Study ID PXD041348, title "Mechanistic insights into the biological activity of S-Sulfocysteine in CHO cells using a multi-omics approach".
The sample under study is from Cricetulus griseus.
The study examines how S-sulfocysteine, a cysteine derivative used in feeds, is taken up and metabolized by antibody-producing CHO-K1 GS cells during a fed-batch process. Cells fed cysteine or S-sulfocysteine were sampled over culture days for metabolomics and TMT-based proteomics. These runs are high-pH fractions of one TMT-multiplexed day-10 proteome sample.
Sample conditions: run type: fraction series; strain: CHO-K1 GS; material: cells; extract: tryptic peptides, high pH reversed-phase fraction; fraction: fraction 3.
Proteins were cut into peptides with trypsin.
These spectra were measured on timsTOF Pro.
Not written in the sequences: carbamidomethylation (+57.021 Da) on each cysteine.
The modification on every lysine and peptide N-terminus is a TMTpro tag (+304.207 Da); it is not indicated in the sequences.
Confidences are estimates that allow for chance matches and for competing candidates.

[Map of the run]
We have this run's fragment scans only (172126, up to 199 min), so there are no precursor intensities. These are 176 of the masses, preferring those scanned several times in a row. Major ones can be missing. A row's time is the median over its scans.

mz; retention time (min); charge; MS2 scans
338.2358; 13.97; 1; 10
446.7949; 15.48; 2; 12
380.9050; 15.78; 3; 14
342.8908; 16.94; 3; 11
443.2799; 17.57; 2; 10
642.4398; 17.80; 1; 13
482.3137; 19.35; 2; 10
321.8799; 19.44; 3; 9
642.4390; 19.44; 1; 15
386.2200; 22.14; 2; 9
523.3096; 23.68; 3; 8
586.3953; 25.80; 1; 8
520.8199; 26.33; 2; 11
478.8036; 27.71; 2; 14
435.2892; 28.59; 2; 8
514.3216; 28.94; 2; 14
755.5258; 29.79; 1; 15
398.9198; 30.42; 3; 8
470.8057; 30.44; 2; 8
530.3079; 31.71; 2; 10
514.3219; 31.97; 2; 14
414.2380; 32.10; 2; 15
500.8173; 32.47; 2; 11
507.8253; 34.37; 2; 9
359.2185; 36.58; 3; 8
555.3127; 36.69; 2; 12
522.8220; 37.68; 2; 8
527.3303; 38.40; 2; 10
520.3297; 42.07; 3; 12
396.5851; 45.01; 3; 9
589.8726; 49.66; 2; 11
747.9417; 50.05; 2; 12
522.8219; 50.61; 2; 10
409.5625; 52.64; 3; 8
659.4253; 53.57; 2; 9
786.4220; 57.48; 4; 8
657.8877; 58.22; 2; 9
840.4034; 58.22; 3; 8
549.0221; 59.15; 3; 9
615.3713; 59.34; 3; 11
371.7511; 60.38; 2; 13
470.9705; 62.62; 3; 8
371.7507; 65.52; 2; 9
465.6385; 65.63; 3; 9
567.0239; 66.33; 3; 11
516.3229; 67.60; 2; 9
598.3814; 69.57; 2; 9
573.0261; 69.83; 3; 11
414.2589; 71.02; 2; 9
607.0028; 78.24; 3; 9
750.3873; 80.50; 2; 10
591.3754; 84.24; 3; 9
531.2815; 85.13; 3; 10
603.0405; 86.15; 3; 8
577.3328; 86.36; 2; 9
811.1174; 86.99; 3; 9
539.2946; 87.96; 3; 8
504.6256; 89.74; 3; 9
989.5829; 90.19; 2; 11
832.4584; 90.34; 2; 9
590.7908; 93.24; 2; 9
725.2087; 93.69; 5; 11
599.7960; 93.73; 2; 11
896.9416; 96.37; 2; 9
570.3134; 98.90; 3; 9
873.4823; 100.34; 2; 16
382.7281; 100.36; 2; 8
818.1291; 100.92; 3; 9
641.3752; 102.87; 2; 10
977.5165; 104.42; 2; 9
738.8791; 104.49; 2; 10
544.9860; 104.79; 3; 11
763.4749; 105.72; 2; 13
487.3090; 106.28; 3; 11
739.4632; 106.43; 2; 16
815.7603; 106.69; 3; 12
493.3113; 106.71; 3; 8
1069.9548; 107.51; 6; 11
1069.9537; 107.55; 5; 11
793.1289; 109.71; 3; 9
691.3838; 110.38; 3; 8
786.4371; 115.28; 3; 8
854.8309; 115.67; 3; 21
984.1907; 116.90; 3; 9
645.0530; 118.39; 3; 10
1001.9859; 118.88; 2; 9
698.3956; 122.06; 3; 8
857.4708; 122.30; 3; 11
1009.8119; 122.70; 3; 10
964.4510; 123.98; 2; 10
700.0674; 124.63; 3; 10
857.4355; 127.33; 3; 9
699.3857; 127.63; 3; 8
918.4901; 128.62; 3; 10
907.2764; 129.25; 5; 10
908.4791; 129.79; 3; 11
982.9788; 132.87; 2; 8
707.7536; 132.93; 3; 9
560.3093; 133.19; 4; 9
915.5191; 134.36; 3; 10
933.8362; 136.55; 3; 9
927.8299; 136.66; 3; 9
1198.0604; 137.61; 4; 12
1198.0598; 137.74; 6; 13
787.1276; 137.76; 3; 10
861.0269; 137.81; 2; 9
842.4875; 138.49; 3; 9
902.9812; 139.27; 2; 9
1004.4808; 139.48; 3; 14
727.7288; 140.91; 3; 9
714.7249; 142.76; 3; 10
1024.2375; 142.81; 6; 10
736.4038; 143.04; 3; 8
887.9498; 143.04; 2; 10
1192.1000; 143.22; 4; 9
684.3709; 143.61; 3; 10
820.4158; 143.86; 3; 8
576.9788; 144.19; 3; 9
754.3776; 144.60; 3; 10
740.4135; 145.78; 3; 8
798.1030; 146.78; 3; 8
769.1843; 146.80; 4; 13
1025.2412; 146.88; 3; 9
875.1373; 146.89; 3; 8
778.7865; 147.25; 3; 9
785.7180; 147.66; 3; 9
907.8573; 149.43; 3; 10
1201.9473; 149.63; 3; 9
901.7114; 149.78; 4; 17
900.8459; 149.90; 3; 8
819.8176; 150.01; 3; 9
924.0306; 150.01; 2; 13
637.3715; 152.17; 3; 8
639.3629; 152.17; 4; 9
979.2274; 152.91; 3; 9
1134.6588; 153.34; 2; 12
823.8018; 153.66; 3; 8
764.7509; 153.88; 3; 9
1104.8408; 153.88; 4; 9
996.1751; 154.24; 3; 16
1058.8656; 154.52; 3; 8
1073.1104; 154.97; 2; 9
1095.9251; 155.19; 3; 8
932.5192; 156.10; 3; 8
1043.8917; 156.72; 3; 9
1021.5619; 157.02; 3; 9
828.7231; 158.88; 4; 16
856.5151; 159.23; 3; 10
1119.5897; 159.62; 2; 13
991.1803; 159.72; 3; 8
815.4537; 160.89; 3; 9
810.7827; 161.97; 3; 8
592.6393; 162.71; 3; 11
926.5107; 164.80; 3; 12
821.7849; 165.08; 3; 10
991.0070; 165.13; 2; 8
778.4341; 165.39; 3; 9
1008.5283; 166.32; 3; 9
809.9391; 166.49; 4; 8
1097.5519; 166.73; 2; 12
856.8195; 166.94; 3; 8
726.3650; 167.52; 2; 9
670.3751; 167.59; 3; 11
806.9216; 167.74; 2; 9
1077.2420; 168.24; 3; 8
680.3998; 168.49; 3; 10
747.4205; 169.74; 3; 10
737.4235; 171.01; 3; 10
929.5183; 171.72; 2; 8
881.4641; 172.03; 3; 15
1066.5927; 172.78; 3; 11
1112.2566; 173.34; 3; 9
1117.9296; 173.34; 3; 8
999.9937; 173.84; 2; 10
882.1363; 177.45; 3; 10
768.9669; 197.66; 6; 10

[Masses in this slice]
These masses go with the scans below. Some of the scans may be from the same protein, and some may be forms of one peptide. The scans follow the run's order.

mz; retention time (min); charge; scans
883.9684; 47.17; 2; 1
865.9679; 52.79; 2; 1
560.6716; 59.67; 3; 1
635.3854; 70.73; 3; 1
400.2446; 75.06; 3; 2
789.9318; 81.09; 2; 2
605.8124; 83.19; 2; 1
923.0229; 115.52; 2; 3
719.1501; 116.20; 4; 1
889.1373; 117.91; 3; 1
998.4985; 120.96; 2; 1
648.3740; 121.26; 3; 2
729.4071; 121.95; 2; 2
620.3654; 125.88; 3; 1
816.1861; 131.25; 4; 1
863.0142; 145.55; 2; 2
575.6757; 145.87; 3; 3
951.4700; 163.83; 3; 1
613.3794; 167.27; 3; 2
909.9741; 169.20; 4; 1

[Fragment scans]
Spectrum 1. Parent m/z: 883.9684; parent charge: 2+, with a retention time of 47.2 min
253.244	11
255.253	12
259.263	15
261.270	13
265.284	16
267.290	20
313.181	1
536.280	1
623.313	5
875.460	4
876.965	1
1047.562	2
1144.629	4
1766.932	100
Proposed sequence: CASPPPSSNNK
Confidence: fairly confident
From: Sterol-4-alpha-carboxylate 3-dehydrogenase, decarboxylating (Nsdhl, A0A8C2M9Y1)
Assigned peaks: [(536.280, "b(2)"), (623.313, "b(3)"), (875.460, "p-17^2"), (1047.562, "y(7)"), (1144.629, "y(8)"), (1766.932, "p")]

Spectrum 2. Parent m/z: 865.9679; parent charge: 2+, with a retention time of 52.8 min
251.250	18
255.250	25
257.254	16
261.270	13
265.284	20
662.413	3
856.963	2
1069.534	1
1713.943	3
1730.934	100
Proposed sequence: GGYGGSSQAPNK
Confidence: tentative
From: Ubiquitin-associated protein 2 (Ubap2, A0A8C2MDT5), if the peptide is right
Assigned peaks: [(662.413, "y(3)"), (856.963, "p-18^2"), (1069.534, "b(9)"), (1730.934, "p")]

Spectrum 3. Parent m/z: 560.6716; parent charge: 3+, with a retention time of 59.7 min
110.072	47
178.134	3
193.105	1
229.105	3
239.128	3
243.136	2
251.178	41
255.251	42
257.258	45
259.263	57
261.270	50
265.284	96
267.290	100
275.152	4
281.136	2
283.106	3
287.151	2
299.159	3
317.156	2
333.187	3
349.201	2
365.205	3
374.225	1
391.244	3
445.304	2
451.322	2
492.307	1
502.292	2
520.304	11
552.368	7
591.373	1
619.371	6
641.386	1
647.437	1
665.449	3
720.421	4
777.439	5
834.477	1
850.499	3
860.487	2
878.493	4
Proposed sequence: SQVTGTHLTK
Confidence: confident
From: Sterol-4-alpha-carboxylate 3-dehydrogenase, decarboxylating (Nsdhl, A0A8C2M9Y1)
Assigned peaks: [(110.072, "immonium H"), (451.322, "y(1)"), (492.307, "a(2)"), (502.292, "b(2)-18"), (520.304, "b(2)"), (552.368, "y(2)"), (591.373, "a(3)"), (619.371, "b(3)"), (647.437, "y(3)-18"), (665.449, "y(3)"), (720.421, "b(4)"), (777.439, "b(5)"), (850.499, "a(6)"), (860.487, "b(6)-18"), (878.493, "b(6)")]

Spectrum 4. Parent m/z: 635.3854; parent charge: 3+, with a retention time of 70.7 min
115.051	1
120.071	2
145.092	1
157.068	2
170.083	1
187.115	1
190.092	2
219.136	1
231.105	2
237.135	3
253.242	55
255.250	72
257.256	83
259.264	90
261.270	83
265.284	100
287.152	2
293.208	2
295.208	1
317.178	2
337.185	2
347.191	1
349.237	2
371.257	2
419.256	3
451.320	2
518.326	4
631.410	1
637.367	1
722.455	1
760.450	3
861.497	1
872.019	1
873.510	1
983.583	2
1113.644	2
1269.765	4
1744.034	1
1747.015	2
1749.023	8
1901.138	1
Proposed sequence: NVIETCKK
Confidence: fairly confident
From: Sterol-4-alpha-carboxylate 3-dehydrogenase, decarboxylating (Nsdhl, A0A8C2M9Y1)
Assigned peaks: [(419.256, "b(1)"), (451.320, "y(1)"), (518.326, "b(2)"), (631.410, "b(3)"), (637.367, "y(5)^2"), (760.450, "b(4)"), (861.497, "b(5)")]

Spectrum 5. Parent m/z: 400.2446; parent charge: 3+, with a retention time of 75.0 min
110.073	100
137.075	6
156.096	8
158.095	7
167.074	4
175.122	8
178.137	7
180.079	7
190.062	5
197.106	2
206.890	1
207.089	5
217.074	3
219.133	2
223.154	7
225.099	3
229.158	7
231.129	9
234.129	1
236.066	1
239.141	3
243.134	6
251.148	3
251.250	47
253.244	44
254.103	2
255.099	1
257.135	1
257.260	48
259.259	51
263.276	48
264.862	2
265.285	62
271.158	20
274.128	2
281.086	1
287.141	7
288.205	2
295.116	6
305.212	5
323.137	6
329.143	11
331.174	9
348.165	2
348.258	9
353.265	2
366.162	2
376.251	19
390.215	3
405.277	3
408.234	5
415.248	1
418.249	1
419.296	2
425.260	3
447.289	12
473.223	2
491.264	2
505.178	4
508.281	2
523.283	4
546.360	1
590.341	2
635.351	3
Proposed sequence: AAVLDHLR
Confidence: fairly confident
From: Integrator complex subunit 5 (Ints5, G3I063)
Assigned peaks: [(110.073, "immonium H"), (158.095, "y(1)-17"), (175.122, "y(1)"), (288.205, "y(2)"), (348.258, "a(1)"), (376.251, "b(1)"), (408.234, "y(3)-17"), (419.296, "a(2)"), (425.260, "y(3)"), (447.289, "b(2)"), (546.360, "b(3)"), (635.351, "y(5)-18")]

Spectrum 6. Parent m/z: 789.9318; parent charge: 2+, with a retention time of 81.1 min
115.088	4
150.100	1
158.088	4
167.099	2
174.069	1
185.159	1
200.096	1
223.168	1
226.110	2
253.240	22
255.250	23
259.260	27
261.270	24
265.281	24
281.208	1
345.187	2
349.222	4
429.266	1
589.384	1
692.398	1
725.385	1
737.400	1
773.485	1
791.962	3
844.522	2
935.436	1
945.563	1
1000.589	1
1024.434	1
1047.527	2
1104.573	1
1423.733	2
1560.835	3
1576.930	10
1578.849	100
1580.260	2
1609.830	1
Proposed sequence: QVIQATAEQMR
Confidence: fairly confident
From: Ubiquitin-associated protein 2 (Ubap2, A0A8C2MDT5)
Assigned peaks: [(773.485, "b(4)"), (844.522, "b(5)"), (945.563, "b(6)"), (1047.527, "y(9)"), (1578.849, "p")]

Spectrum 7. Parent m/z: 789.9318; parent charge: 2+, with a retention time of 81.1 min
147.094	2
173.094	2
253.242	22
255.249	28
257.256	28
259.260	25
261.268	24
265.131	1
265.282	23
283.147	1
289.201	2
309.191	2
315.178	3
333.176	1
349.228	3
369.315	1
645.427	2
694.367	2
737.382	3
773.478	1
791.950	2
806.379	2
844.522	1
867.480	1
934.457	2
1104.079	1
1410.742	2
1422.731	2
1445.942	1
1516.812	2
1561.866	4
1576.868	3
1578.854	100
Proposed sequence: QVIQATAEQMR
Confidence: fairly confident
From: Ubiquitin-associated protein 2 (Ubap2, A0A8C2MDT5)
Assigned peaks: [(645.427, "b(3)"), (773.478, "b(4)"), (806.379, "y(7)"), (844.522, "b(5)"), (934.457, "y(8)"), (1578.854, "p")]

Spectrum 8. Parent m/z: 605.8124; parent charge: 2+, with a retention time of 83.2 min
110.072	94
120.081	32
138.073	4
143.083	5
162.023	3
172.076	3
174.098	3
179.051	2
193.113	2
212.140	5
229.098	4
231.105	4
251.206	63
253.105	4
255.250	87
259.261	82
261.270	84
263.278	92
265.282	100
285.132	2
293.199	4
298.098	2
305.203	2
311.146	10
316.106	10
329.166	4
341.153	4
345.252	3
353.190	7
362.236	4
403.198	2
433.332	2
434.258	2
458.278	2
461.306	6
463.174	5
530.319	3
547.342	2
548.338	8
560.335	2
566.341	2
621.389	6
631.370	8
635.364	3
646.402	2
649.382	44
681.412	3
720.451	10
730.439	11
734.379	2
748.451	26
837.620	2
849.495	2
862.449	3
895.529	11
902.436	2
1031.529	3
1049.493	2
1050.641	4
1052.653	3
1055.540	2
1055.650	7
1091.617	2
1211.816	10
Proposed sequence: GVSTVFHC
Confidence: confident
From: Sterol-4-alpha-carboxylate 3-dehydrogenase, decarboxylating (Nsdhl, A0A8C2M9Y1)
Assigned peaks: [(110.072, "immonium H"), (120.081, "immonium F"), (179.051, "y(1)"), (298.098, "y(2)-18"), (316.106, "y(2)"), (362.236, "b(1)"), (461.306, "b(2)"), (463.174, "y(3)"), (530.319, "b(3)-18"), (548.338, "b(3)"), (621.389, "a(4)"), (631.370, "b(4)-18"), (649.382, "b(4)"), (730.439, "b(5)-18"), (748.451, "b(5)"), (895.529, "b(6)")]

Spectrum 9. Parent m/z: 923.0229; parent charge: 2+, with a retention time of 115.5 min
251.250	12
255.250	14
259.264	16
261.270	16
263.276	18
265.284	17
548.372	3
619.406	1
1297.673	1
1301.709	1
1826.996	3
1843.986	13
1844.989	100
Proposed sequence: MLTGLNYEAPK
Confidence: tentative
From: Sterol-4-alpha-carboxylate 3-dehydrogenase, decarboxylating (Nsdhl, A0A8C2M9Y1), if the peptide is right
Assigned peaks: [(548.372, "y(2)"), (619.406, "y(3)"), (1297.673, "b(9)")]

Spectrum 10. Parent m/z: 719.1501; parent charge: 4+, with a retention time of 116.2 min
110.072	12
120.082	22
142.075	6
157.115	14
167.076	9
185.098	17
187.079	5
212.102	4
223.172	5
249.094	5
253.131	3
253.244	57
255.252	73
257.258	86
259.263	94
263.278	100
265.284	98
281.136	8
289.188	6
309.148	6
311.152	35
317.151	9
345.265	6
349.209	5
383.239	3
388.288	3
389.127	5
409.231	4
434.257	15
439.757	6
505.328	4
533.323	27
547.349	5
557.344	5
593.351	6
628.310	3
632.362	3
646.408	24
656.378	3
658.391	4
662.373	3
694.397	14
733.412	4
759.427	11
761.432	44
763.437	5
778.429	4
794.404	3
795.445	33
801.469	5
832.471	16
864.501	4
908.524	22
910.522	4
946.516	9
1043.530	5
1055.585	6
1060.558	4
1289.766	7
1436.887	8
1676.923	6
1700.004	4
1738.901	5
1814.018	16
Proposed sequence: EVLDANNPDKNFLTTAIRPH
Confidence: confident
From: Sterol-4-alpha-carboxylate 3-dehydrogenase, decarboxylating (Nsdhl, A0A8C2M9Y1)
Assigned peaks: [(110.072, "immonium H"), (120.082, "immonium F"), (253.131, "y(2)"), (409.231, "y(3)"), (434.257, "b(1)"), (505.328, "a(2)"), (533.323, "b(2)"), (593.351, "y(5)"), (646.408, "b(3)"), (662.373, "int(DKN)"), (694.397, "y(6)"), (759.427, "int(NPDK)"), (761.432, "b(4)"), (778.429, "y(7)-17"), (795.445, "y(7)"), (801.469, "y(11)^2"), (832.471, "b(5)"), (908.524, "y(8)"), (946.516, "b(6)"), (1043.530, "b(7)-17"), (1055.585, "y(9)"), (1060.558, "b(7)"), (1814.018, "y(13)")]

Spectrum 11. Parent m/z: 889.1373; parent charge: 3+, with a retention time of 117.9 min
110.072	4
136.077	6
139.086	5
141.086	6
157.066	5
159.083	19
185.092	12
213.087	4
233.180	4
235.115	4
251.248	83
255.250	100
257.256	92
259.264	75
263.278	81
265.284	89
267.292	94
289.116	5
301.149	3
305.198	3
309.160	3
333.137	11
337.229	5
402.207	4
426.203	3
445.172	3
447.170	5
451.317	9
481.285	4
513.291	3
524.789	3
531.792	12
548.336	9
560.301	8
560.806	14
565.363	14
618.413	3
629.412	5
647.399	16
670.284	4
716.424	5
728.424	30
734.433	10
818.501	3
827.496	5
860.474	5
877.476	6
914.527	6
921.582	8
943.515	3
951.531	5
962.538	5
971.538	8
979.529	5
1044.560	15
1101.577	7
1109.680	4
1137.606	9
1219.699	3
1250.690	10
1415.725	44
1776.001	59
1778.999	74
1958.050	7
Proposed sequence: GVSVSSGTTGLPDMTGSVYNK
Confidence: confident
From: Ubiquitin-associated protein 2 (Ubap2, A0A8C2MDT5)
Assigned peaks: [(136.077, "immonium Y"), (451.317, "y(1)"), (548.336, "b(3)"), (565.363, "y(2)"), (647.399, "b(4)"), (716.424, "b(5)-18"), (728.424, "y(3)"), (734.433, "b(5)"), (827.496, "y(4)"), (860.474, "b(7)-18"), (914.527, "y(5)"), (971.538, "y(6)"), (979.529, "b(8)"), (1137.606, "b(10)"), (1250.690, "b(11)"), (1415.725, "y(10)")]

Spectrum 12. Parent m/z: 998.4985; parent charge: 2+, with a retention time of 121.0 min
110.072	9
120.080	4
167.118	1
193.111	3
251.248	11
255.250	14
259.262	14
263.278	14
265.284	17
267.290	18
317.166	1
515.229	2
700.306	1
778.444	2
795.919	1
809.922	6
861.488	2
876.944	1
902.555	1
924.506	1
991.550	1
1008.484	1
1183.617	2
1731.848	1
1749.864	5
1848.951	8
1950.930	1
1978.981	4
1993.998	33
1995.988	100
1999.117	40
Proposed sequence: CTVIGGSGFLGQHMVE
Confidence: fairly confident
From: Sterol-4-alpha-carboxylate 3-dehydrogenase, decarboxylating (Nsdhl, A0A8C2M9Y1)
Assigned peaks: [(110.072, "immonium H"), (120.080, "immonium F"), (515.229, "y(4)"), (700.306, "y(6)"), (778.444, "b(4)"), (809.922, "b(13)^2"), (1183.617, "b(9)"), (1731.848, "b(14)-18"), (1749.864, "b(14)"), (1848.951, "b(15)"), (1995.988, "p")]

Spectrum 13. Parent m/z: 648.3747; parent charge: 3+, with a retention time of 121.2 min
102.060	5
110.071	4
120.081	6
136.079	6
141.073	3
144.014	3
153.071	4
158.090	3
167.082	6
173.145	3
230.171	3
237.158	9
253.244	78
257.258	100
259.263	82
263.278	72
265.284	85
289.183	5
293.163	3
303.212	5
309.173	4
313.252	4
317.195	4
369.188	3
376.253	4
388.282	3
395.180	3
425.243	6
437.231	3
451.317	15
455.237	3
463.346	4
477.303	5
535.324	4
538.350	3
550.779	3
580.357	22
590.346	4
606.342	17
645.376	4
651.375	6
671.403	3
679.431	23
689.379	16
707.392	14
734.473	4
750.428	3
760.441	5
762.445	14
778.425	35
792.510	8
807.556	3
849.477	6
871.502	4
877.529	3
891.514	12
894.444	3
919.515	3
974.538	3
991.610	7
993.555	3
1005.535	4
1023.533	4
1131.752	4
Proposed sequence: MVNISSSQILDK
Confidence: fairly confident
From: Ubiquitin-associated protein 2 (Ubap2, A0A8C2MDT5)
Assigned peaks: [(451.317, "y(1)"), (535.324, "b(2)"), (679.431, "y(3)"), (762.445, "b(4)"), (792.510, "y(4)"), (849.477, "b(5)"), (1005.535, "b(7)-18"), (1023.533, "b(7)")]

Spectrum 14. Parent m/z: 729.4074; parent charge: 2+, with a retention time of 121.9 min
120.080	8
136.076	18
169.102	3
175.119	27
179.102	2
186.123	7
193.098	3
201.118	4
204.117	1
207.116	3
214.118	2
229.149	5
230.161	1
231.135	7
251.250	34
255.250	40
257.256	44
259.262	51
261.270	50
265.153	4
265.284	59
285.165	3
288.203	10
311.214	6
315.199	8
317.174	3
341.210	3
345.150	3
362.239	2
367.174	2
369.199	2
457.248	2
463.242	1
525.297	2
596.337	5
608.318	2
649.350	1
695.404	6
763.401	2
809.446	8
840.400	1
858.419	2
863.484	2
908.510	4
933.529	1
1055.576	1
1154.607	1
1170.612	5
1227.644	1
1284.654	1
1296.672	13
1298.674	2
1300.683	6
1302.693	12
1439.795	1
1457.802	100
Proposed sequence: GYAVNVFDIR
Confidence: confident
From: Sterol-4-alpha-carboxylate 3-dehydrogenase, decarboxylating (Nsdhl, A0A8C2M9Y1)
Assigned peaks: [(120.080, "immonium F"), (136.076, "immonium Y"), (175.119, "y(1)"), (288.203, "y(2)"), (362.239, "b(1)"), (525.297, "b(2)"), (596.337, "b(3)"), (695.404, "b(4)"), (763.401, "y(6)"), (809.446, "b(5)"), (908.510, "b(6)"), (933.529, "y(8)"), (1055.576, "b(7)"), (1170.612, "b(8)"), (1457.802, "p")]

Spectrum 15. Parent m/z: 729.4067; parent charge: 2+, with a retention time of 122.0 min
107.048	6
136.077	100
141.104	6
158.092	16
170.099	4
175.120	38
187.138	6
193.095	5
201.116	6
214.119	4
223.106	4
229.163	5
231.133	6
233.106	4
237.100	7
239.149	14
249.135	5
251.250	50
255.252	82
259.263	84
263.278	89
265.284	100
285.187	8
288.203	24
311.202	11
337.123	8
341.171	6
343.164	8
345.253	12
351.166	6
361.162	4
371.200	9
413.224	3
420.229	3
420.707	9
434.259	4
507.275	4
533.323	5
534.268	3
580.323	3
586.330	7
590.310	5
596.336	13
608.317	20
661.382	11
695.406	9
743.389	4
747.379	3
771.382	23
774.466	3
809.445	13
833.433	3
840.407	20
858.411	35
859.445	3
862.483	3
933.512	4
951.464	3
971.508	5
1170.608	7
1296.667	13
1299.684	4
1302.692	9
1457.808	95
Same precursor as scan 14 and at about the same time. Shared peaks include scan 14's b(3), b(4), b(5), b(8), y(1), y(2) and y(8).
Proposed sequence: GYAVNVFDIR
Confidence: confident
From: Sterol-4-alpha-carboxylate 3-dehydrogenase, decarboxylating (Nsdhl, A0A8C2M9Y1)
Assigned peaks: [(136.077, "immonium Y"), (158.092, "y(1)-17"), (175.120, "y(1)"), (288.203, "y(2)"), (596.336, "b(3)"), (695.406, "b(4)"), (809.445, "b(5)"), (862.483, "y(7)"), (933.512, "y(8)"), (1170.608, "b(8)"), (1457.808, "p")]

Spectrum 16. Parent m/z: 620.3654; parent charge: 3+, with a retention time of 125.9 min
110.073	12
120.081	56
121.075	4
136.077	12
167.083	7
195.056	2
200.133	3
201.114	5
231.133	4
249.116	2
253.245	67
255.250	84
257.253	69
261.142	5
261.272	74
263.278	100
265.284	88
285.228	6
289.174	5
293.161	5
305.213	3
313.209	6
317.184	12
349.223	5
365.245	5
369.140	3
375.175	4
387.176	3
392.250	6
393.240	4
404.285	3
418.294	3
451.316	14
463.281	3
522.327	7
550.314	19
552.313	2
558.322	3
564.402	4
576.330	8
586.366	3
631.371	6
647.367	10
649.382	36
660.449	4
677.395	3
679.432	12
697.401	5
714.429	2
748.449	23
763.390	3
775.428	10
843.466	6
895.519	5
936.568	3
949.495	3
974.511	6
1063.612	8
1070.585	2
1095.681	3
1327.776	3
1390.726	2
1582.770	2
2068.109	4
Proposed sequence: SASVVFEGVDIK
Confidence: confident
From: Sterol-4-alpha-carboxylate 3-dehydrogenase, decarboxylating (Nsdhl, A0A8C2M9Y1)
Assigned peaks: [(120.081, "immonium F"), (305.213, "intact tag"), (392.250, "b(1)"), (451.316, "y(1)"), (463.281, "b(2)"), (550.314, "b(3)"), (564.402, "y(2)"), (631.371, "b(4)-18"), (649.382, "b(4)"), (679.432, "y(3)"), (748.449, "b(5)"), (895.519, "b(6)")]

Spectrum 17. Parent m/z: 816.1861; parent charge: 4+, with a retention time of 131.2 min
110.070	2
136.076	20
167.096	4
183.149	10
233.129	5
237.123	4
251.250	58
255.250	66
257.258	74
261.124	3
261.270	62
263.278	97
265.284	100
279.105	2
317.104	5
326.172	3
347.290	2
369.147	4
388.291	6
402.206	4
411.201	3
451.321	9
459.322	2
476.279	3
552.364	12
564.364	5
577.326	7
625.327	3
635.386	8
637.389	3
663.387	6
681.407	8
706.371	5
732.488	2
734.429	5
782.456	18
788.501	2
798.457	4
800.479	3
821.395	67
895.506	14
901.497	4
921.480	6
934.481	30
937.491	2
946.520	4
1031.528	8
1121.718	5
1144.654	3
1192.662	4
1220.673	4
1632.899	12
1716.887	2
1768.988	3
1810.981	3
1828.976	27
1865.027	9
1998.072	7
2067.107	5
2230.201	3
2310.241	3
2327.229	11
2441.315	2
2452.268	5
Proposed sequence: NGTEDLPYAMKPIDYYTETK
Confidence: confident
From: Sterol-4-alpha-carboxylate 3-dehydrogenase, decarboxylating (Nsdhl, A0A8C2M9Y1)
Assigned peaks: [(136.076, "immonium Y"), (326.172, "int(DLP)"), (451.321, "y(1)"), (476.279, "b(2)"), (552.364, "y(2)"), (577.326, "b(3)"), (635.386, "int(AMK)"), (663.387, "y(3)-18"), (681.407, "y(3)"), (706.371, "b(4)"), (782.456, "y(4)"), (821.395, "b(5)"), (895.506, "int(PYAMK)"), (934.481, "b(6)"), (1031.528, "b(7)"), (1810.981, "b(11)-18"), (1828.976, "b(11)"), (2310.241, "y(14)-18"), (2441.315, "y(15)")]

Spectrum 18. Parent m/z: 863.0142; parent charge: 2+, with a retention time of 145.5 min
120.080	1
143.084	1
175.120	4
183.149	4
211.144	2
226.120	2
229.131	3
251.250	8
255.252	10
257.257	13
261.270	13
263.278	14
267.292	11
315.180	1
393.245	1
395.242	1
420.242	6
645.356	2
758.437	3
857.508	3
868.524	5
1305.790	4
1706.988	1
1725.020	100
Proposed sequence: DPQLVPILIDAAR
Confidence: fairly confident
From: Sterol-4-alpha-carboxylate 3-dehydrogenase, decarboxylating (Nsdhl, A0A8C2M9Y1)
Assigned peaks: [(175.120, "y(1)"), (229.131, "y(2)-17"), (420.242, "b(1)"), (645.356, "b(3)"), (758.437, "b(4)"), (857.508, "b(5)"), (868.524, "y(8)"), (1305.790, "y(12)"), (1725.020, "p")]

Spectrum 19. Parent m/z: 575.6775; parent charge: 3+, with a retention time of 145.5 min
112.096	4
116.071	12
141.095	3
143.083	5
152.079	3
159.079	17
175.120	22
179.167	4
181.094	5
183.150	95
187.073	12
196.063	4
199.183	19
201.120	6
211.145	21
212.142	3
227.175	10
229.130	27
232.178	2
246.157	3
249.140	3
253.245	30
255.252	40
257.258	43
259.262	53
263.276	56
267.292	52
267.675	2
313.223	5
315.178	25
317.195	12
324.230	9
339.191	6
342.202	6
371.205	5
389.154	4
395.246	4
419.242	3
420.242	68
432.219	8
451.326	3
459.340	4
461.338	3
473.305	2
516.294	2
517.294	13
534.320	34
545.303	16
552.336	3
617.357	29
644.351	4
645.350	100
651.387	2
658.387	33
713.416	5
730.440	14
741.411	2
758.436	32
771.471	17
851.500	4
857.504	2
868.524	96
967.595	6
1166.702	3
The same neutral mass as scan 18, in a different charge state and at about the same time. Shared peaks include that scan's b(1), b(3), b(4), b(5), y(1) and y(8).
Proposed sequence: DPQLVPILIDAAR
Confidence: confident
From: Sterol-4-alpha-carboxylate 3-dehydrogenase, decarboxylating (Nsdhl, A0A8C2M9Y1)
Assigned peaks: [(143.083, "int(AA)"), (175.120, "y(1)"), (183.150, "int(PI-28)"), (187.073, "int(DA)"), (211.145, "int(PI)"), (227.175, "int(IL)"), (229.130, "y(2)-17"), (246.157, "y(2)"), (317.195, "y(3)"), (324.230, "int(PIL)"), (342.202, "int(LID)"), (420.242, "b(1)"), (432.219, "y(4)"), (517.294, "b(2)"), (545.303, "y(5)"), (552.336, "int(PILID)"), (617.357, "a(3)"), (645.350, "b(3)"), (658.387, "y(6)"), (730.440, "a(4)"), (741.411, "b(4)-17"), (758.436, "b(4)"), (771.471, "y(7)"), (851.500, "y(8)-17"), (857.504, "b(5)"), (868.524, "y(8)"), (967.595, "y(9)")]

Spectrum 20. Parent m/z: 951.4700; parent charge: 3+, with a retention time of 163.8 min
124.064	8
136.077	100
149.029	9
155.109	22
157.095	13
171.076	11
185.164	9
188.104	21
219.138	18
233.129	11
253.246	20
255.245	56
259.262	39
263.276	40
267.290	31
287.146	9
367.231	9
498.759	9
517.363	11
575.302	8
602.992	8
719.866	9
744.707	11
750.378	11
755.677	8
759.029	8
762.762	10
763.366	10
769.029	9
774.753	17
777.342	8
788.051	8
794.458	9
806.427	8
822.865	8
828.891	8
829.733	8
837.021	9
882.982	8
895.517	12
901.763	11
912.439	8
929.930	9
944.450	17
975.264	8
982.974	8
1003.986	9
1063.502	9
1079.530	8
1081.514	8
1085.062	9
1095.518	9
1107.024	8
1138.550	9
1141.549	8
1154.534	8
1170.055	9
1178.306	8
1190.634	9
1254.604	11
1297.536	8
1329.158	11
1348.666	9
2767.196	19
Proposed sequence: no confident match

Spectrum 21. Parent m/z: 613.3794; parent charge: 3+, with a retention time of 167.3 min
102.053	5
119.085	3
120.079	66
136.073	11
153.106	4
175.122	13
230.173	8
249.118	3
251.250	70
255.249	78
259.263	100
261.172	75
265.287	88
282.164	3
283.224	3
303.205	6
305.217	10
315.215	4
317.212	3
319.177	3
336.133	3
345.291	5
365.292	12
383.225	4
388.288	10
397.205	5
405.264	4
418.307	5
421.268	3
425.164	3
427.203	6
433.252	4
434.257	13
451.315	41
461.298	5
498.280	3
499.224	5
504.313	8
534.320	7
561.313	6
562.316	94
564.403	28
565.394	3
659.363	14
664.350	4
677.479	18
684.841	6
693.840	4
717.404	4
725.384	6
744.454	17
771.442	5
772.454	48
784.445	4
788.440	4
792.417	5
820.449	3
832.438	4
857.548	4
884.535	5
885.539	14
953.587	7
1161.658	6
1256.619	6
Proposed sequence: EQPLLFELLK
Confidence: confident
From: Integrator complex subunit 5 (Ints5, G3I063)
Assigned peaks: [(120.079, "immonium F"), (434.257, "b(1)"), (451.315, "y(1)"), (534.320, "a(2)"), (562.316, "b(2)"), (564.403, "y(2)"), (659.363, "b(3)"), (677.479, "y(3)"), (744.454, "a(4)"), (772.454, "b(4)"), (885.539, "b(5)"), (953.587, "y(5)"), (1161.658, "b(7)")]

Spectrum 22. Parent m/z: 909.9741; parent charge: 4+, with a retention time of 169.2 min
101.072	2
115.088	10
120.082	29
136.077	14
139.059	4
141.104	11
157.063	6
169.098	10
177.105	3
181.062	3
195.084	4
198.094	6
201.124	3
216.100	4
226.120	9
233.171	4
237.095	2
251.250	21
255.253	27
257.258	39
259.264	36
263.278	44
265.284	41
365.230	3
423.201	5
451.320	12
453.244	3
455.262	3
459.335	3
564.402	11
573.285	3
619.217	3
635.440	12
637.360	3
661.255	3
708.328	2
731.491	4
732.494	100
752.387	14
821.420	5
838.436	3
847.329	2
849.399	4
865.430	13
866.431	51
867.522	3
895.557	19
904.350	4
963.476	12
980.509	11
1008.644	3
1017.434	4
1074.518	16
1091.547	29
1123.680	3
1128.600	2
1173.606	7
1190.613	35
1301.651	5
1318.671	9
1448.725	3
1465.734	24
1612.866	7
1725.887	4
Proposed sequence: QGFDNPQVQFFIGDLCSQQDLYPALK
Confidence: confident
From: Sterol-4-alpha-carboxylate 3-dehydrogenase, decarboxylating (Nsdhl, A0A8C2M9Y1)
Assigned peaks: [(101.072, "immonium Q"), (120.082, "immonium F"), (136.077, "immonium Y"), (169.098, "int(PA)"), (226.120, "int(PQ)"), (423.201, "int(QFF)"), (451.320, "y(1)"), (453.244, "int(PQVQ)"), (564.402, "y(2)"), (635.440, "y(3)"), (637.360, "b(3)"), (732.494, "y(4)"), (752.387, "b(4)"), (838.436, "a(5)"), (849.399, "b(5)-17"), (866.431, "b(5)"), (895.557, "y(5)"), (963.476, "b(6)"), (1008.644, "y(6)"), (1074.518, "b(7)-17"), (1091.547, "b(7)"), (1123.680, "y(7)"), (1190.613, "b(8)"), (1301.651, "b(9)-17"), (1318.671, "b(9)"), (1448.725, "b(10)-17"), (1465.734, "b(10)"), (1725.887, "b(12)")]

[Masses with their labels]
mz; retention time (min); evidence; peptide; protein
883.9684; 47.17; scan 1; CASPPPSSNNK; Nsdhl
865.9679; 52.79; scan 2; GGYGGSSQAPNK (uncertain); Ubap2, if the peptide is right
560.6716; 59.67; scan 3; SQVTGTHLTK; Nsdhl
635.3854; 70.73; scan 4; NVIETCKK; Nsdhl
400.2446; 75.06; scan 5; AAVLDHLR; Ints5
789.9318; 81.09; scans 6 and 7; QVIQATAEQMR; Ubap2
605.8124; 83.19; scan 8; GVSTVFHC; Nsdhl
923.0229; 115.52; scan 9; MLTGLNYEAPK (uncertain); Nsdhl, if the peptide is right
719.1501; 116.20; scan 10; EVLDANNPDKNFLTTAIRPH; Nsdhl
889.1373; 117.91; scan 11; GVSVSSGTTGLPDMTGSVYNK; Ubap2
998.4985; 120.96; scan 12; CTVIGGSGFLGQHMVE; Nsdhl
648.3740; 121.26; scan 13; MVNISSSQILDK; Ubap2
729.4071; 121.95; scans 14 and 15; GYAVNVFDIR; Nsdhl
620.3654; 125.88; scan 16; SASVVFEGVDIK; Nsdhl
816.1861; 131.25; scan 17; NGTEDLPYAMKPIDYYTETK; Nsdhl
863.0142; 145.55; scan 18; DPQLVPILIDAAR; Nsdhl
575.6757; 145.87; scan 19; DPQLVPILIDAAR; Nsdhl
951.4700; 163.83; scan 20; unassigned; -
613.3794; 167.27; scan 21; EQPLLFELLK; Ints5
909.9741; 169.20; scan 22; QGFDNPQVQFFIGDLCSQQDLYPALK; Nsdhl

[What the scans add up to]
- Scans 1, 3, 4, 8, 10, 12, 14, 15, 16, 17, 18, 19 and 22: 11 peptides of Sterol-4-alpha-carboxylate 3-dehydrogenase, decarboxylating (Nsdhl, A0A8C2M9Y1). These scans cover residues 12-21, 25-40, 46-99, 112-119, 130-161, 167-186 and 193-205 of its 358 residues. Scan 9 may belong here too.
- Scans 5 and 21: 2 peptides of Integrator complex subunit 5 (Ints5, G3I063). These scans cover residues 71-78 and 853-862 of its 1019 residues.
- Scans 6, 7, 11 and 13: 3 peptides of Ubiquitin-associated protein 2 (Ubap2, A0A8C2MDT5). These scans cover residues 30-40, 368-379 and 1008-1028 of its 1125 residues. Scan 2 may belong here too.